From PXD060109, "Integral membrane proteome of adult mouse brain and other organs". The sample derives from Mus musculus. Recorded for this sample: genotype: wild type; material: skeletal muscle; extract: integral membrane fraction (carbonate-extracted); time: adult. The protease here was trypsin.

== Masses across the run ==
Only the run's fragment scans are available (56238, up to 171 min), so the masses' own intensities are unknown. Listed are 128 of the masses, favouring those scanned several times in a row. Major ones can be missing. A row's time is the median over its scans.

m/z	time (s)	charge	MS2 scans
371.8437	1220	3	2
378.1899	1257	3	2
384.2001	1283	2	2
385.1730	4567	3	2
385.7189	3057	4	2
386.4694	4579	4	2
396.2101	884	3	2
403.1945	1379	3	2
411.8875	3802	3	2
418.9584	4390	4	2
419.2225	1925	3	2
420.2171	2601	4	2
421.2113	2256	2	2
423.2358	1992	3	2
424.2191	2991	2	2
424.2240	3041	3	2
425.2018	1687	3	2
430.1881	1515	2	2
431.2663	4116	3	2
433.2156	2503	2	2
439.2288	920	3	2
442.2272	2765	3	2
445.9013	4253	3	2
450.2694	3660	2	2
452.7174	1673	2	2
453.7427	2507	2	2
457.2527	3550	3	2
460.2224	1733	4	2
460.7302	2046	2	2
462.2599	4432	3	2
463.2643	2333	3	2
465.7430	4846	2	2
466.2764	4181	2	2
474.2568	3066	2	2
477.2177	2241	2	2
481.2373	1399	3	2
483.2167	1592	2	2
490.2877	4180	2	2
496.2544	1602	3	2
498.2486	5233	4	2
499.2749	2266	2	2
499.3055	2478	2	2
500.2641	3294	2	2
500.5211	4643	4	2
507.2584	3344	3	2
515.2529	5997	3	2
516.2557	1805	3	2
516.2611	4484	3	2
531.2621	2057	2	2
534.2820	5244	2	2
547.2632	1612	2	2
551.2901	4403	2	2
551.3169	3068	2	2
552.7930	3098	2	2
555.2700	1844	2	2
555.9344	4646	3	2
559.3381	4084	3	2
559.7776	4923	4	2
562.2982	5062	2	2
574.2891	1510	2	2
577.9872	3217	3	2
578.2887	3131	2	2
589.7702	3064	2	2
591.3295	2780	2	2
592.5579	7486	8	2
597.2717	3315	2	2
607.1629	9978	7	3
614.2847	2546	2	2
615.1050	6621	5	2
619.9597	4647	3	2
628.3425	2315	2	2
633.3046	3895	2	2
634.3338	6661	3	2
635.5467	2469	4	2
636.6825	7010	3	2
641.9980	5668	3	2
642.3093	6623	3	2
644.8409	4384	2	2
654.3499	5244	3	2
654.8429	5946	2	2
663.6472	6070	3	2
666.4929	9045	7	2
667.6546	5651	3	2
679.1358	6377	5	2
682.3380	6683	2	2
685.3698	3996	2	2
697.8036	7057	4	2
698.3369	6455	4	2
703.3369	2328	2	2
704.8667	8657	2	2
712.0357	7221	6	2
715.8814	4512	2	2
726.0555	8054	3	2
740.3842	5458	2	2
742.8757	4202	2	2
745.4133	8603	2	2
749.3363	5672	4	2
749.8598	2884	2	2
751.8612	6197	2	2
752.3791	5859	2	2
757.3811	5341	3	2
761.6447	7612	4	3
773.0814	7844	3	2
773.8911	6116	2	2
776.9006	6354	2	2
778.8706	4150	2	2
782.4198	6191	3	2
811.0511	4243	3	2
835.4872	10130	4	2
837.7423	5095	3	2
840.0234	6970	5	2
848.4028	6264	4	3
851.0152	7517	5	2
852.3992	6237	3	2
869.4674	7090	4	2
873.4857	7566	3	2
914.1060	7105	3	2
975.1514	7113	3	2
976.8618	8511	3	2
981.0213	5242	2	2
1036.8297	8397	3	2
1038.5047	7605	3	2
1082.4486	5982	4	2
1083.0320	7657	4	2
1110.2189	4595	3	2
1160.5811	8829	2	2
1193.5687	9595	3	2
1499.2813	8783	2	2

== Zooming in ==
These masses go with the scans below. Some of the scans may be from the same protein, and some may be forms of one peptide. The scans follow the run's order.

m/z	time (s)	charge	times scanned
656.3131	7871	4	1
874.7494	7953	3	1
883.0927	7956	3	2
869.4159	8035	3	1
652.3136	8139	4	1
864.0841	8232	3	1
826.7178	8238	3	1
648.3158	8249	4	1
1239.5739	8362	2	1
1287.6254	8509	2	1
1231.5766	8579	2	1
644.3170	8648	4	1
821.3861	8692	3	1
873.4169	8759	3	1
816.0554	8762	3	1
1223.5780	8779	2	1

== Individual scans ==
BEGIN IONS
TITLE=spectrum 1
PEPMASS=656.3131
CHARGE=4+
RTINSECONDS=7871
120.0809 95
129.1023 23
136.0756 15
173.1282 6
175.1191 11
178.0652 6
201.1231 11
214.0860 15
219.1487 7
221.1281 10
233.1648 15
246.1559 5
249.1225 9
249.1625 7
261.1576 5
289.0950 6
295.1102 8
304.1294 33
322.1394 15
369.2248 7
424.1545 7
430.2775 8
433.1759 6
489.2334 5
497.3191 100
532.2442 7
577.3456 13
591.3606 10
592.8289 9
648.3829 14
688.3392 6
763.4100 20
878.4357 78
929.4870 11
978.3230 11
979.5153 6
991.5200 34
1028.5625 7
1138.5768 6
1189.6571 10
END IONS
Possible identities:
* FM[Dioxidation]EYEMDLTFVGVVGM[Oxidation]LDPPRK (0.20)
* FMEYEM[Dioxidation]DLTFVGVVGM[Oxidation]LDPPRK (0.15)
Positional isomers that this scan does not fully resolve.
From: Sarcoplasmic/endoplasmic reticulum calcium ATPase 1 (Atp2a1, Q8R429), if the peptide is right
Annotation under the best match: 497.3191 -> y4, 249.1625 -> y4 2+, 929.4870 -> y8, 1028.5625 -> y9 +V, 592.8289 -> y11 2+ +GV, 978.3230 -> b7, 129.1023 -> y1-H2O, 424.1545 -> internal-YEM, 433.1759 -> internal-GM[Oxidation]LD, 120.0809 -> imm F, 136.0756 -> imm Y

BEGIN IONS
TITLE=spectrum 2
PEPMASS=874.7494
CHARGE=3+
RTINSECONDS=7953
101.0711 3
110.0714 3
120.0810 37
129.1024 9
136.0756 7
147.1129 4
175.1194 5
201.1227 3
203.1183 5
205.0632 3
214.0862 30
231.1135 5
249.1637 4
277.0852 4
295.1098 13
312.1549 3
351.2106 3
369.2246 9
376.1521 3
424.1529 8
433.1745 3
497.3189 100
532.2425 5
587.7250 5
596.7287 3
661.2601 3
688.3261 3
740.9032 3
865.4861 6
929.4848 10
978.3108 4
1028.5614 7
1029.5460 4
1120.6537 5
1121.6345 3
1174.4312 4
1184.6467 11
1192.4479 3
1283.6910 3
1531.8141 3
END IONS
Possible identities:
* FM[Dioxidation]EYEMDLTFVGVVGM[Oxidation]LDPPRK (0.20)
* FMEYEM[Dioxidation]DLTFVGVVGM[Oxidation]LDPPRK (0.15)
Positional isomers that this scan does not fully resolve.
From: Sarcoplasmic/endoplasmic reticulum calcium ATPase 1 (Atp2a1, Q8R429), if the peptide is right
Annotation under the best match: 147.1129 -> y1 +K, 497.3189 -> y4 +PPR, 249.1637 -> y4 2+, 929.4848 -> y8, 1028.5614 -> y9 +V, 1184.6467 -> y11 +GV, 1283.6910 -> y12 +V, 1531.8141 -> y14 +TF, 978.3108 -> b7, 1192.4479 -> b9 +LT, 129.1024 -> y1-H2O, 865.4861 -> y8-CH4SO, 1174.4312 -> b9-H2O, 205.0632 -> internal-GM[Oxidation], 351.2106 -> internal-PPR, 376.1521 -> internal-M[Oxidation]LD, 424.1529 -> internal-YEM, 433.1745 -> internal-GM[Oxidation]LD, 120.0810 -> imm F, 136.0756 -> imm Y

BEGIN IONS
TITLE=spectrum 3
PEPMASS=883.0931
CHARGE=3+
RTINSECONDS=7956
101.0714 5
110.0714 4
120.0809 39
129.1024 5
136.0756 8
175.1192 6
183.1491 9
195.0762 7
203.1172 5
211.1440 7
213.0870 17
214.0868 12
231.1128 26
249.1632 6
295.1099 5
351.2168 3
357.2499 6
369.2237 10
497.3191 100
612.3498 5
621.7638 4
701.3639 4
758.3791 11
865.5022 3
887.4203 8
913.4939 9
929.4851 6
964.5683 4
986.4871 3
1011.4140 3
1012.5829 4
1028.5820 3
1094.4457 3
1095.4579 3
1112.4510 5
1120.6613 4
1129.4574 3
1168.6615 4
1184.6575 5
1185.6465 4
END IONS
Possible identities:
* FM[Oxidation]EYEM[Carbamidomethyl]DLTFVGVVGMLDPPRK (0.10)
* FM[Oxidation]E[Carbamidomethyl]YEMDLTFVGVVGMLDPPRK (0.10)
* FM[Oxidation]EYE[Carbamidomethyl]MDLTFVGVVGMLDPPRK (0.05)
* FM[Oxidation]EYEMD[Carbamidomethyl]LTFVGVVGMLDPPRK (0.05)
Positional isomers that this scan does not fully resolve.
From: Sarcoplasmic/endoplasmic reticulum calcium ATPase 1 (Atp2a1, Q8R429), if the peptide is right
Annotation under the best match: 497.3191 -> y4, 249.1632 -> y4 2+, 612.3498 -> y5 +D, 913.4939 -> y8 +GML, 1168.6615 -> y11 +GVV, 295.1099 -> b2 +FM[Oxidation], 129.1024 -> y1-H2O, 231.1128 -> b2-CH4SO, 213.0870 -> internal-DP, 351.2168 -> internal-PPR, 120.0809 -> imm F, 136.0756 -> imm Y

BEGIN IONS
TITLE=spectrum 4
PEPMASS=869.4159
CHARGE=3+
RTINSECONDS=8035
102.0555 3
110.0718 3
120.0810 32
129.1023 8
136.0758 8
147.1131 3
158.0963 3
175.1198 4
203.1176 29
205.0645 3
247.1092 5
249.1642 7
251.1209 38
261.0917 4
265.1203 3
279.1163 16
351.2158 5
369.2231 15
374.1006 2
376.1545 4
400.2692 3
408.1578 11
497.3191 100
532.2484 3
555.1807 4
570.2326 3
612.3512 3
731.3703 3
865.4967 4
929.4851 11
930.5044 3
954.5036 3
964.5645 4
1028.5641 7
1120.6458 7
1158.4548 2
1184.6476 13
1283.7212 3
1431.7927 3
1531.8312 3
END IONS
Possible identities:
* FMEYEM[Oxidation]DLTFVGVVGM[Oxidation]LDPPRK (0.99)
From: Sarcoplasmic/endoplasmic reticulum calcium ATPase 1 (Atp2a1, Q8R429)
Annotation: 147.1131 -> y1 +K, 400.2692 -> y3 +PR, 497.3191 -> y4 +P, 249.1642 -> y4 2+, 612.3512 -> y5 +D, 929.4851 -> y8 +GM[Oxidation]L, 1028.5641 -> y9 +V, 1184.6476 -> y11 +GV, 1283.7212 -> y12 +V, 1531.8312 -> y14 +TF, 279.1163 -> b2 +FM, 408.1578 -> b3 +E, 129.1023 -> y1-H2O, 865.4967 -> y8-CH4SO, 964.5645 -> y9-CH4SO, 1120.6458 -> y11-CH4SO, 1158.4548 -> b9-H2O, 251.1209 -> a2, 205.0645 -> internal-GM[Oxidation], 261.0917 -> internal-ME, 351.2158 -> internal-PPR, 376.1545 -> internal-M[Oxidation]DL, 555.1807 -> internal-YEM[Oxidation]D, 102.0555 -> imm E, 120.0810 -> imm F, 136.0758 -> imm Y

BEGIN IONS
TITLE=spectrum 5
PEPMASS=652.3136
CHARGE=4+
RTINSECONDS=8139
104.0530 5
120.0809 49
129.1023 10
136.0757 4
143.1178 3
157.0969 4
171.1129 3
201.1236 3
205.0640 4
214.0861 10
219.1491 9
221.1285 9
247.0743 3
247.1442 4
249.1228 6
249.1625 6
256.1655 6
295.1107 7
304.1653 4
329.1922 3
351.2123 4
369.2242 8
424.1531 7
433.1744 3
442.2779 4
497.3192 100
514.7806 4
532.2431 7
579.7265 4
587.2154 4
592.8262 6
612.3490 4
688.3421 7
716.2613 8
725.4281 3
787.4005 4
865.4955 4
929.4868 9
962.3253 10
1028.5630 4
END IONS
Same neutral mass as scan 4, in a different charge state, but 2 min later. A modification may sit on another residue here, which would move the fragments between the two sites. The peaks in common include that scan's y4, y4 2+, y5, y8 and y9.
Possible identities:
* FM[Oxidation]EYEMDLTFVGVVGM[Oxidation]LDPPRK (0.99)
From: Sarcoplasmic/endoplasmic reticulum calcium ATPase 1 (Atp2a1, Q8R429)
Annotation: 497.3192 -> y4, 249.1625 -> y4 2+, 612.3490 -> y5 +D, 725.4281 -> y6 +L, 929.4868 -> y8 +GM[Oxidation], 1028.5630 -> y9 +V, 514.7806 -> y9 2+, 592.8262 -> y11 2+ +GV, 295.1107 -> b2 +FM[Oxidation], 424.1531 -> b3 +E, 587.2154 -> b4 +Y, 716.2613 -> b5 +E, 962.3253 -> b7 +MD, 129.1023 -> y1-H2O, 157.0969 -> internal-VG, 205.0640 -> internal-GM[Oxidation], 219.1491 -> internal-FV-CO, 221.1285 -> internal-TF-CO, 247.0743 -> internal-MD, 247.1442 -> internal-FV, 249.1228 -> internal-TF, 256.1655 -> internal-VGV, 304.1653 -> internal-FVG, 351.2123 -> internal-PPR, 433.1744 -> internal-GM[Oxidation]LD, 104.0530 -> imm M, 120.0809 -> imm F, 136.0757 -> imm Y

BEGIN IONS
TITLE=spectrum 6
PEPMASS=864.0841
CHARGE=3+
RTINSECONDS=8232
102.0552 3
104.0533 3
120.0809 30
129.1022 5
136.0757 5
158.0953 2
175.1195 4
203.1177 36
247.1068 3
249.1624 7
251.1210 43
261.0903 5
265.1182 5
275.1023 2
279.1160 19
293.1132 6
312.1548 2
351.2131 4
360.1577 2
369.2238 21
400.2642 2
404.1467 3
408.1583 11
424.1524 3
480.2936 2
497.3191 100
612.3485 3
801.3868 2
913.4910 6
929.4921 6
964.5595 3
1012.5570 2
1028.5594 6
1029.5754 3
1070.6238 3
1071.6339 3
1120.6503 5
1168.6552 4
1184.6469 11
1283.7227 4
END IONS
Against scan 5, this peptide measures about 15.99 Da lighter. The peaks in common include that scan's y4, y4 2+, y5, y8 and y9. Moved by the same mass: that scan's b2 to 279.1160, b3 to 408.1583.
Possible identities:
* FMEYEMDLTFVGVVGM[Oxidation]LDPPRK (0.85)
From: Sarcoplasmic/endoplasmic reticulum calcium ATPase 1 (Atp2a1, Q8R429)
Annotation: 400.2642 -> y3 +PRK, 497.3191 -> y4 +P, 249.1624 -> y4 2+, 612.3485 -> y5 +D, 929.4921 -> y8 +GM[Oxidation]L, 1028.5594 -> y9 +V, 1184.6469 -> y11 +GV, 1283.7227 -> y12 +V, 279.1160 -> b2 +FM, 408.1583 -> b3 +E, 129.1022 -> y1-H2O, 480.2936 -> y4-NH3, 964.5595 -> y9-CH4SO, 1120.6503 -> y11-CH4SO, 251.1210 -> a2, 261.0903 -> internal-ME, 265.1182 -> internal-EY-CO, 275.1023 -> internal-EY-H2O, 293.1132 -> internal-EY, 351.2131 -> internal-PPR, 360.1577 -> internal-MDL, 424.1524 -> internal-MEY, 102.0552 -> imm E, 104.0533 -> imm M, 120.0809 -> imm F, 136.0757 -> imm Y

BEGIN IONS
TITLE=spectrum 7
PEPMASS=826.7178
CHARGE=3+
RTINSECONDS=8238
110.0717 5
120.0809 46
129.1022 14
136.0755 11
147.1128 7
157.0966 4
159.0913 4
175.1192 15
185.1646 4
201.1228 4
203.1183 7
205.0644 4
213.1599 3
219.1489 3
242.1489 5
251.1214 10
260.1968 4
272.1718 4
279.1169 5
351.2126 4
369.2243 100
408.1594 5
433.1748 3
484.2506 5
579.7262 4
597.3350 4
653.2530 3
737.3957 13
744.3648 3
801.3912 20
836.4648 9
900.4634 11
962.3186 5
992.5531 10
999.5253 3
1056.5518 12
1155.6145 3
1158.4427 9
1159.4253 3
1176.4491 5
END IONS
Compared with scan 5, the neutral mass is about 128.09 Da lighter. Shared peaks include that scan's b7. Moved by the same mass: that scan's y4 to 369.2243 (y3 here), y5 to 484.2506 (y4 here), y6 to 597.3350 (y5 here), y8 to 801.3912 (y7 here), y9 to 900.4634 (y8 here).
Possible identities:
* FMEYEM[Oxidation]DLTFVGVVGM[Oxidation]LDPPR (0.99)
From: Sarcoplasmic/endoplasmic reticulum calcium ATPase 1 (Atp2a1, Q8R429)
Annotation: 175.1192 -> y1 +R, 272.1718 -> y2 +P, 369.2243 -> y3 +P, 484.2506 -> y4 +D, 597.3350 -> y5 +L, 744.3648 -> y6 +M[Oxidation], 801.3912 -> y7 +G, 900.4634 -> y8 +V, 999.5253 -> y9 +V, 1056.5518 -> y10 +G, 1155.6145 -> y11 +V, 279.1169 -> b2 +FM, 408.1594 -> b3 +E, 962.3186 -> b7, 1176.4491 -> b9 +LT, 351.2126 -> y3-H2O, 737.3957 -> y7-CH4SO, 836.4648 -> y8-CH4SO, 992.5531 -> y10-CH4SO, 1158.4427 -> b9-H2O, 251.1214 -> a2, 129.1022 -> internal-VG-CO, 157.0966 -> internal-VG, 205.0644 -> internal-GM[Oxidation], 433.1748 -> internal-GM[Oxidation]LD, 120.0809 -> imm F, 136.0755 -> imm Y

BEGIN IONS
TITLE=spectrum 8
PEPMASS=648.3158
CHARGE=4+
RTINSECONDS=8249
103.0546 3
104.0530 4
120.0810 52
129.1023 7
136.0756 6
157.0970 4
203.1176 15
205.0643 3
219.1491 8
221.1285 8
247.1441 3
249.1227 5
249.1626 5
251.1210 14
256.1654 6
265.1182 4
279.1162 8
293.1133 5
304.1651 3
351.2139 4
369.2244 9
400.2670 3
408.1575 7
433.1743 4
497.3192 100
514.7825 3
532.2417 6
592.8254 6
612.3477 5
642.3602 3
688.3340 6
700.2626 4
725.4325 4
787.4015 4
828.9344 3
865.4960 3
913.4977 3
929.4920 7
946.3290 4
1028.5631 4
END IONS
The same neutral mass as scan 6, in a different charge state and at about the same time. The peaks in common include scan 6's b2, b3, y3, y4, y4 2+, y5, y8 and y9.
Possible identities:
* FMEYEMDLTFVGVVGM[Oxidation]LDPPRK (0.99)
From: Sarcoplasmic/endoplasmic reticulum calcium ATPase 1 (Atp2a1, Q8R429)
Annotation: 400.2670 -> y3 +PRK, 497.3192 -> y4 +P, 249.1626 -> y4 2+, 612.3477 -> y5 +D, 725.4325 -> y6 +L, 929.4920 -> y8 +GM[Oxidation], 1028.5631 -> y9 +V, 514.7825 -> y9 2+, 592.8254 -> y11 2+ +GV, 642.3602 -> y12 2+ +V, 279.1162 -> b2 +FM, 408.1575 -> b3 +E, 700.2626 -> b5 +YE, 946.3290 -> b7 +MD, 129.1023 -> y1-H2O, 251.1210 -> a2, 157.0970 -> internal-VG, 205.0643 -> internal-GM[Oxidation], 219.1491 -> internal-FV-CO, 221.1285 -> internal-TF-CO, 247.1441 -> internal-FV, 249.1227 -> internal-TF, 256.1654 -> internal-VGV, 265.1182 -> internal-EY-CO, 293.1133 -> internal-EY, 304.1651 -> internal-FVG, 351.2139 -> internal-PPR, 433.1743 -> internal-GM[Oxidation]LD, 104.0530 -> imm M, 120.0810 -> imm F, 136.0756 -> imm Y

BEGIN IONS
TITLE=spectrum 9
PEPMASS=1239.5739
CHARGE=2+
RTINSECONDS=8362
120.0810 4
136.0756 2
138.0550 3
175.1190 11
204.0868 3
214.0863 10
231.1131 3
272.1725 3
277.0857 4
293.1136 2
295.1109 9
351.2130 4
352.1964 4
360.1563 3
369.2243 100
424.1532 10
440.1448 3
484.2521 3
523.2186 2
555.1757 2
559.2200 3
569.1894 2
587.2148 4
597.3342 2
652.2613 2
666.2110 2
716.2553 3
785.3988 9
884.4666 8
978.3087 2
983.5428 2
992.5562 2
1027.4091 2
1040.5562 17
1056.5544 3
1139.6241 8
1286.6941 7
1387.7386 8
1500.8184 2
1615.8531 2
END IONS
The same neutral mass as scan 7, in a different charge state, but 2 min later. A modification may sit on another residue here, which would move the fragments between the two sites. Shared peaks include that scan's y1, y2, y3, y4 and y5.
Possible identities:
* FM[Oxidation]EYEM[Oxidation]DLTFVGVVGMLDPPR (0.99)
From: Sarcoplasmic/endoplasmic reticulum calcium ATPase 1 (Atp2a1, Q8R429)
Annotation: 175.1190 -> y1 +R, 272.1725 -> y2 +P, 369.2243 -> y3 +P, 484.2521 -> y4 +D, 597.3342 -> y5 +L, 785.3988 -> y7 +GM, 884.4666 -> y8 +V, 983.5428 -> y9 +V, 1040.5562 -> y10 +G, 1139.6241 -> y11 +V, 1286.6941 -> y12 +F, 1387.7386 -> y13 +T, 1500.8184 -> y14 +L, 1615.8531 -> y15 +D, 295.1109 -> b2 +FM[Oxidation], 424.1532 -> b3 +E, 587.2148 -> b4 +Y, 716.2553 -> b5 +E, 351.2130 -> y3-H2O, 352.1964 -> y3-NH3, 231.1131 -> b2-CH4SO, 360.1563 -> b3-CH4SO, 523.2186 -> b4-CH4SO, 652.2613 -> b5-CH4SO, 1027.4091 -> b8-CH4SO, 559.2200 -> a4, 277.0857 -> internal-M[Oxidation]E, 293.1136 -> internal-EY, 555.1757 -> internal-YEM[Oxidation]D, 569.1894 -> internal-M[Oxidation]EYE, 120.0810 -> imm F, 136.0756 -> imm Y

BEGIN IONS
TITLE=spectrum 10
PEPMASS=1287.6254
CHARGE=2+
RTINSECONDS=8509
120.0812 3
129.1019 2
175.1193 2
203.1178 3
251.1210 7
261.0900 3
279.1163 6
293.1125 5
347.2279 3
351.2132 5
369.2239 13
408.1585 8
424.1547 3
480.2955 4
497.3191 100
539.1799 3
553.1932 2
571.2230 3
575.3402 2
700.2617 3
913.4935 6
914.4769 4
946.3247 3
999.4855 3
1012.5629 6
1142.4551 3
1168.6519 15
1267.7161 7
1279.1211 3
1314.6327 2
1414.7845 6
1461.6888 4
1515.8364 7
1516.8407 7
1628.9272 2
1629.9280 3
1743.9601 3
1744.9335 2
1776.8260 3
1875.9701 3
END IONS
Against scan 6, this peptide measures about 15.99 Da lighter. The peaks in common include that scan's b2, b3 and y4. Shifted by that mass: that scan's y8 to 913.4935, y9 to 1012.5629, y11 to 1168.6519, y12 to 1267.7161.
Possible identities:
* FMEYEMDLTFVGVVGMLDPPRK (0.99)
From: Sarcoplasmic/endoplasmic reticulum calcium ATPase 1 (Atp2a1, Q8R429)
Annotation: 497.3191 -> y4, 913.4935 -> y8, 1012.5629 -> y9 +V, 1168.6519 -> y11 +GV, 1267.7161 -> y12 +V, 1414.7845 -> y13 +F, 1515.8364 -> y14 +T, 1628.9272 -> y15 +L, 1743.9601 -> y16 +D, 279.1163 -> b2 +FM, 408.1585 -> b3 +E, 571.2230 -> b4 +Y, 700.2617 -> b5 +E, 946.3247 -> b7 +MD, 129.1019 -> y1-H2O, 480.2955 -> y4-NH3, 1142.4551 -> b9-H2O, 251.1210 -> a2, 1279.1211 -> prec-NH3 2+, 261.0900 -> internal-ME, 293.1125 -> internal-EY, 351.2132 -> internal-PPR, 424.1547 -> internal-MEY, 539.1799 -> internal-YEMD, 553.1932 -> internal-MEYE, 120.0812 -> imm F, 1516.8407 -> y14 M+1, 1629.9280 -> y15 M+1

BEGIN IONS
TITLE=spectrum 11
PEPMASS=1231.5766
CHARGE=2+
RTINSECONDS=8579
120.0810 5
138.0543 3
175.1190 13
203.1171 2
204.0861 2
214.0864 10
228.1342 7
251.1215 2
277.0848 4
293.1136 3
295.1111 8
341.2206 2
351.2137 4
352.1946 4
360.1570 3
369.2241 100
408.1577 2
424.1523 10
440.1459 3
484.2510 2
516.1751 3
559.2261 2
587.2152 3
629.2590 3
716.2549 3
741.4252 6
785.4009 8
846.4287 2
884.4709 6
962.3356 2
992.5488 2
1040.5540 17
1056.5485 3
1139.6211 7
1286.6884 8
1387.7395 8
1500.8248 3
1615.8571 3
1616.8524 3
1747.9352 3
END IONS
Against scan 7, the neutral mass is about 15.99 Da lighter. Recurring here: scan 7's b7, y1, y3 and y4. Shifted by that mass: scan 7's y7 to 785.4009, y8 to 884.4709, y10 to 1040.5540, y11 to 1139.6211.
Possible identities:
* FM[Oxidation]EYEMDLTFVGVVGMLDPPR (0.99)
From: Sarcoplasmic/endoplasmic reticulum calcium ATPase 1 (Atp2a1, Q8R429)
Annotation: 175.1190 -> y1 +R, 369.2241 -> y3 +PP, 484.2510 -> y4 +D, 785.4009 -> y7 +GML, 884.4709 -> y8 +V, 1040.5540 -> y10 +GV, 1139.6211 -> y11 +V, 1286.6884 -> y12 +F, 1387.7395 -> y13 +T, 1500.8248 -> y14 +L, 1615.8571 -> y15 +D, 295.1111 -> b2 +FM[Oxidation], 424.1523 -> b3 +E, 587.2152 -> b4 +Y, 716.2549 -> b5 +E, 962.3356 -> b7 +MD, 351.2137 -> y3-H2O, 352.1946 -> y3-NH3, 360.1570 -> b3-CH4SO, 277.0848 -> internal-M[Oxidation]E, 293.1136 -> internal-EY, 440.1459 -> internal-M[Oxidation]EY, 120.0810 -> imm F, 1616.8524 -> y15 M+1

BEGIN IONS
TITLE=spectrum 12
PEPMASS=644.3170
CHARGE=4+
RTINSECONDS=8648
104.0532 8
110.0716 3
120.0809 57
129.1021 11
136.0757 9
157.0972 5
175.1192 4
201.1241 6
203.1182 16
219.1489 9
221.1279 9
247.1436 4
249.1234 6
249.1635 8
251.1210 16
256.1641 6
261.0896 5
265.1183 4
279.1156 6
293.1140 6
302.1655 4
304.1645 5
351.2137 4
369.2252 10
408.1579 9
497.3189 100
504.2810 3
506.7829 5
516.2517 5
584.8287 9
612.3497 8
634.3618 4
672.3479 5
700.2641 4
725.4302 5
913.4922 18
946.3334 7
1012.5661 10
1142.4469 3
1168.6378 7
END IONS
The same neutral mass as scan 10, in a different charge state, but 2 min later. Shared peaks include that scan's b2, b3, b5, b7, y4, y8 and y9.
Possible identities:
* FMEYEMDLTFVGVVGMLDPPRK (0.99)
From: Sarcoplasmic/endoplasmic reticulum calcium ATPase 1 (Atp2a1, Q8R429)
Annotation: 497.3189 -> y4, 249.1635 -> y4 2+, 612.3497 -> y5 +D, 725.4302 -> y6 +L, 913.4922 -> y8 +GM, 1012.5661 -> y9 +V, 506.7829 -> y9 2+, 584.8287 -> y11 2+ +GV, 634.3618 -> y12 2+ +V, 279.1156 -> b2 +FM, 408.1579 -> b3 +E, 700.2641 -> b5 +YE, 946.3334 -> b7 +MD, 129.1021 -> y1-H2O, 1142.4469 -> b9-H2O, 251.1210 -> a2, 157.0972 -> internal-VG, 219.1489 -> internal-FV-CO, 221.1279 -> internal-TF-CO, 247.1436 -> internal-FV, 249.1234 -> internal-TF, 256.1641 -> internal-VGV, 261.0896 -> internal-ME, 265.1183 -> internal-EY-CO, 293.1140 -> internal-EY, 304.1645 -> internal-FVG, 351.2137 -> internal-PPR, 104.0532 -> imm M, 120.0809 -> imm F, 136.0757 -> imm Y

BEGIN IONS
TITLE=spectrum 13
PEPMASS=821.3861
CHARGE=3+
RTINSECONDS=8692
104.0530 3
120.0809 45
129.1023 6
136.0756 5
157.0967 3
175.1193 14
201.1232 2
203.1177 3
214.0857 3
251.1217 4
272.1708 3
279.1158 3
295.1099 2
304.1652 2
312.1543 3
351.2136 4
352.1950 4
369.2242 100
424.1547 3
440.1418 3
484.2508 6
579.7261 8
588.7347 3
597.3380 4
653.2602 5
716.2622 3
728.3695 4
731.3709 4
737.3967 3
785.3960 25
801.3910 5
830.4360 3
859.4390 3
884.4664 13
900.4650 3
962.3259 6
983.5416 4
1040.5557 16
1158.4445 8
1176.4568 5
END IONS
Same neutral mass as scan 11, in a different charge state, but 2 min later. Recurring here: scan 11's b5, b7, y1, y3, y4, y7, y8 and y10.
Possible identities:
* FM[Oxidation]EYEMDLTFVGVVGMLDPPR (0.98)
From: Sarcoplasmic/endoplasmic reticulum calcium ATPase 1 (Atp2a1, Q8R429)
Annotation: 175.1193 -> y1 +R, 272.1708 -> y2 +P, 369.2242 -> y3 +P, 484.2508 -> y4 +D, 597.3380 -> y5 +L, 728.3695 -> y6 +M, 785.3960 -> y7 +G, 884.4664 -> y8 +V, 983.5416 -> y9 +V, 1040.5557 -> y10 +G, 295.1099 -> b2 +FM[Oxidation], 424.1547 -> b3 +E, 716.2622 -> b5 +YE, 962.3259 -> b7 +MD, 1176.4568 -> b9 +LT, 351.2136 -> y3-H2O, 352.1950 -> y3-NH3, 1158.4445 -> b9-H2O, 129.1023 -> internal-VG-CO, 157.0967 -> internal-VG, 304.1652 -> internal-FVG, 104.0530 -> imm M, 120.0809 -> imm F, 136.0756 -> imm Y

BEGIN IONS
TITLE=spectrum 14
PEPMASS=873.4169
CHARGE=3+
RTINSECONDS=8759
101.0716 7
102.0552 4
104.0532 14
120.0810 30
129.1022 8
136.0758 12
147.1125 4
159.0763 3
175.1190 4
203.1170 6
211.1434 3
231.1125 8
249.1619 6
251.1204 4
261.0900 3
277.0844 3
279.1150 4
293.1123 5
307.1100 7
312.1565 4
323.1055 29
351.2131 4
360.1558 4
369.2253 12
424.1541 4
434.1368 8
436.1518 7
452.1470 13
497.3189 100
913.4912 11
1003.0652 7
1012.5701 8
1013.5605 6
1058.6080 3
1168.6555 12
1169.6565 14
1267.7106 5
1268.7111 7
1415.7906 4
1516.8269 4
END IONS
Possible identities:
* [Formyl]-FM[Oxidation]EYEMDLTFVGVVGMLDPPRK (0.30)
* [Formyl]-FMEYEM[Oxidation]DLTFVGVVGMLDPPRK (0.05)
Positional isomers that this scan does not fully resolve.
From: Sarcoplasmic/endoplasmic reticulum calcium ATPase 1 (Atp2a1, Q8R429), if the peptide is right
Annotation under the best match: 147.1125 -> y1 +K, 497.3189 -> y4 +PPR, 249.1619 -> y4 2+, 913.4912 -> y8, 1012.5701 -> y9 +V, 1168.6555 -> y11 +GV, 1267.7106 -> y12 +V, 323.1055 -> b2 +[Formyl]-FM[Oxidation], 452.1470 -> b3 +E, 129.1022 -> y1-H2O, 434.1368 -> b3-H2O, 424.1541 -> a3, 261.0900 -> internal-EM, 277.0844 -> internal-M[Oxidation]E, 293.1123 -> internal-EY, 351.2131 -> internal-PPR, 360.1558 -> internal-MDL, 102.0552 -> imm E, 104.0532 -> imm M, 120.0810 -> imm F, 136.0758 -> imm Y, 1169.6565 -> y11 M+1, 1268.7111 -> y12 M+1

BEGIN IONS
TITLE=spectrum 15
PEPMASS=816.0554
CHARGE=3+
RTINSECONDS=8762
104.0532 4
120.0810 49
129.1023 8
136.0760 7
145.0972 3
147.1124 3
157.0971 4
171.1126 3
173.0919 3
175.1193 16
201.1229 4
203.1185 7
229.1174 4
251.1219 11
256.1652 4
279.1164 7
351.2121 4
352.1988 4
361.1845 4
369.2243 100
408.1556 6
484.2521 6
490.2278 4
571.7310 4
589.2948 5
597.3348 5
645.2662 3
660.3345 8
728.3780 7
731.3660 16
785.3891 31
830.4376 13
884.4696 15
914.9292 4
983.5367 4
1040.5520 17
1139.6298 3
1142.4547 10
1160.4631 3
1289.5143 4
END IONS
Relative to scan 13, this peptide measures about 15.99 Da lighter. Recurring here: scan 13's y3, y4, y5, y6, y7, y8, y9 and y10. Moved by the same mass: scan 13's b2 to 279.1164, b3 to 408.1556, b9 to 1160.4631.
Possible identities:
* FMEYEMDLTFVGVVGMLDPPR (0.99)
From: Sarcoplasmic/endoplasmic reticulum calcium ATPase 1 (Atp2a1, Q8R429)
Annotation: 175.1193 -> y1 +R, 369.2243 -> y3 +PP, 484.2521 -> y4 +D, 597.3348 -> y5 +L, 728.3780 -> y6 +M, 785.3891 -> y7 +G, 884.4696 -> y8 +V, 983.5367 -> y9 +V, 1040.5520 -> y10 +G, 1139.6298 -> y11 +V, 279.1164 -> b2 +FM, 408.1556 -> b3 +E, 1160.4631 -> b9, 351.2121 -> y3-H2O, 352.1988 -> y3-NH3, 1142.4547 -> b9-H2O, 1289.5143 -> b10-H2O, 251.1219 -> a2, 129.1023 -> internal-VG-CO, 157.0971 -> internal-VG, 201.1229 -> internal-DL-CO, 229.1174 -> internal-DL, 256.1652 -> internal-VGV, 104.0532 -> imm M, 120.0810 -> imm F, 136.0760 -> imm Y

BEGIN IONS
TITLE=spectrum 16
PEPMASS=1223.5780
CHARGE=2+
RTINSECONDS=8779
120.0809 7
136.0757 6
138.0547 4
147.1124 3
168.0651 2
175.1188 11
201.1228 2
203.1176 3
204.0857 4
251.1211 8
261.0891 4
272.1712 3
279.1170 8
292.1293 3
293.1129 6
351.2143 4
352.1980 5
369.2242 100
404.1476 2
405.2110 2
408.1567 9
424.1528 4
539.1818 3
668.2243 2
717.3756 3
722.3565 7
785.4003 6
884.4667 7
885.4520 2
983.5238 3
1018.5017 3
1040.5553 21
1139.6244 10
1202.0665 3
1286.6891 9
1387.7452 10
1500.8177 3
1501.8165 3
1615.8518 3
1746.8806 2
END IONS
The same neutral mass as scan 15, at another charge and at about the same time. Shared peaks include scan 15's b3, y1, y3, y7, y8, y9, y10 and y11.
Possible identities:
* FMEYEMDLTFVGVVGMLDPPR (0.99)
From: Sarcoplasmic/endoplasmic reticulum calcium ATPase 1 (Atp2a1, Q8R429)
Annotation: 175.1188 -> y1 +R, 272.1712 -> y2 +P, 369.2242 -> y3 +P, 785.4003 -> y7, 884.4667 -> y8 +V, 983.5238 -> y9 +V, 1040.5553 -> y10 +G, 1139.6244 -> y11 +V, 1286.6891 -> y12 +F, 1387.7452 -> y13 +T, 1500.8177 -> y14 +L, 1615.8518 -> y15 +D, 1746.8806 -> y16 +M, 279.1170 -> b2 +FM, 408.1567 -> b3 +E, 351.2143 -> y3-H2O, 352.1980 -> y3-NH3, 251.1211 -> a2, 261.0891 -> internal-ME, 293.1129 -> internal-EY, 405.2110 -> internal-TFVG, 424.1528 -> internal-MEY, 539.1818 -> internal-YEMD, 120.0809 -> imm F, 136.0757 -> imm Y, 1501.8165 -> y14 M+1

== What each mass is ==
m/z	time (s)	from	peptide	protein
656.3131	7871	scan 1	FM[Dioxidation]EYEMDLTFVGVVGM[Oxidation]LDPPRK (only a guess)	Atp2a1, if the peptide is right
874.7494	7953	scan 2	FM[Dioxidation]EYEMDLTFVGVVGM[Oxidation]LDPPRK (only a guess)	Atp2a1, if the peptide is right
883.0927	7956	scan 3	FM[Oxidation]EYEM[Carbamidomethyl]DLTFVGVVGMLDPPRK (only a guess)	Atp2a1, if the peptide is right
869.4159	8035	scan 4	FMEYEM[Oxidation]DLTFVGVVGM[Oxidation]LDPPRK	Atp2a1
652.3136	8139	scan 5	FM[Oxidation]EYEMDLTFVGVVGM[Oxidation]LDPPRK	Atp2a1
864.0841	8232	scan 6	FMEYEMDLTFVGVVGM[Oxidation]LDPPRK	Atp2a1
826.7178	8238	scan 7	FMEYEM[Oxidation]DLTFVGVVGM[Oxidation]LDPPR	Atp2a1
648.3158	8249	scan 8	FMEYEMDLTFVGVVGM[Oxidation]LDPPRK	Atp2a1
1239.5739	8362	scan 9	FM[Oxidation]EYEM[Oxidation]DLTFVGVVGMLDPPR	Atp2a1
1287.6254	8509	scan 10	FMEYEMDLTFVGVVGMLDPPRK	Atp2a1
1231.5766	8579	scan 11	FM[Oxidation]EYEMDLTFVGVVGMLDPPR	Atp2a1
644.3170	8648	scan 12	FMEYEMDLTFVGVVGMLDPPRK	Atp2a1
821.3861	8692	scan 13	FM[Oxidation]EYEMDLTFVGVVGMLDPPR	Atp2a1
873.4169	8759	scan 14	[Formyl]-FM[Oxidation]EYEMDLTFVGVVGMLDPPRK (only a guess)	Atp2a1, if the peptide is right
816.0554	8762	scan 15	FMEYEMDLTFVGVVGMLDPPR	Atp2a1
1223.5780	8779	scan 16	FMEYEMDLTFVGVVGMLDPPR	Atp2a1

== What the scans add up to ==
- Scans 4, 5, 6, 7, 8, 9, 10, 11, 12, 13, 15 and 16: 2 peptides of Sarcoplasmic/endoplasmic reticulum calcium ATPase 1 (Atp2a1, Q8R429). These scans cover residues 584-605 of its 994 residues. Scans 1, 2, 3 and 14 may belong here too.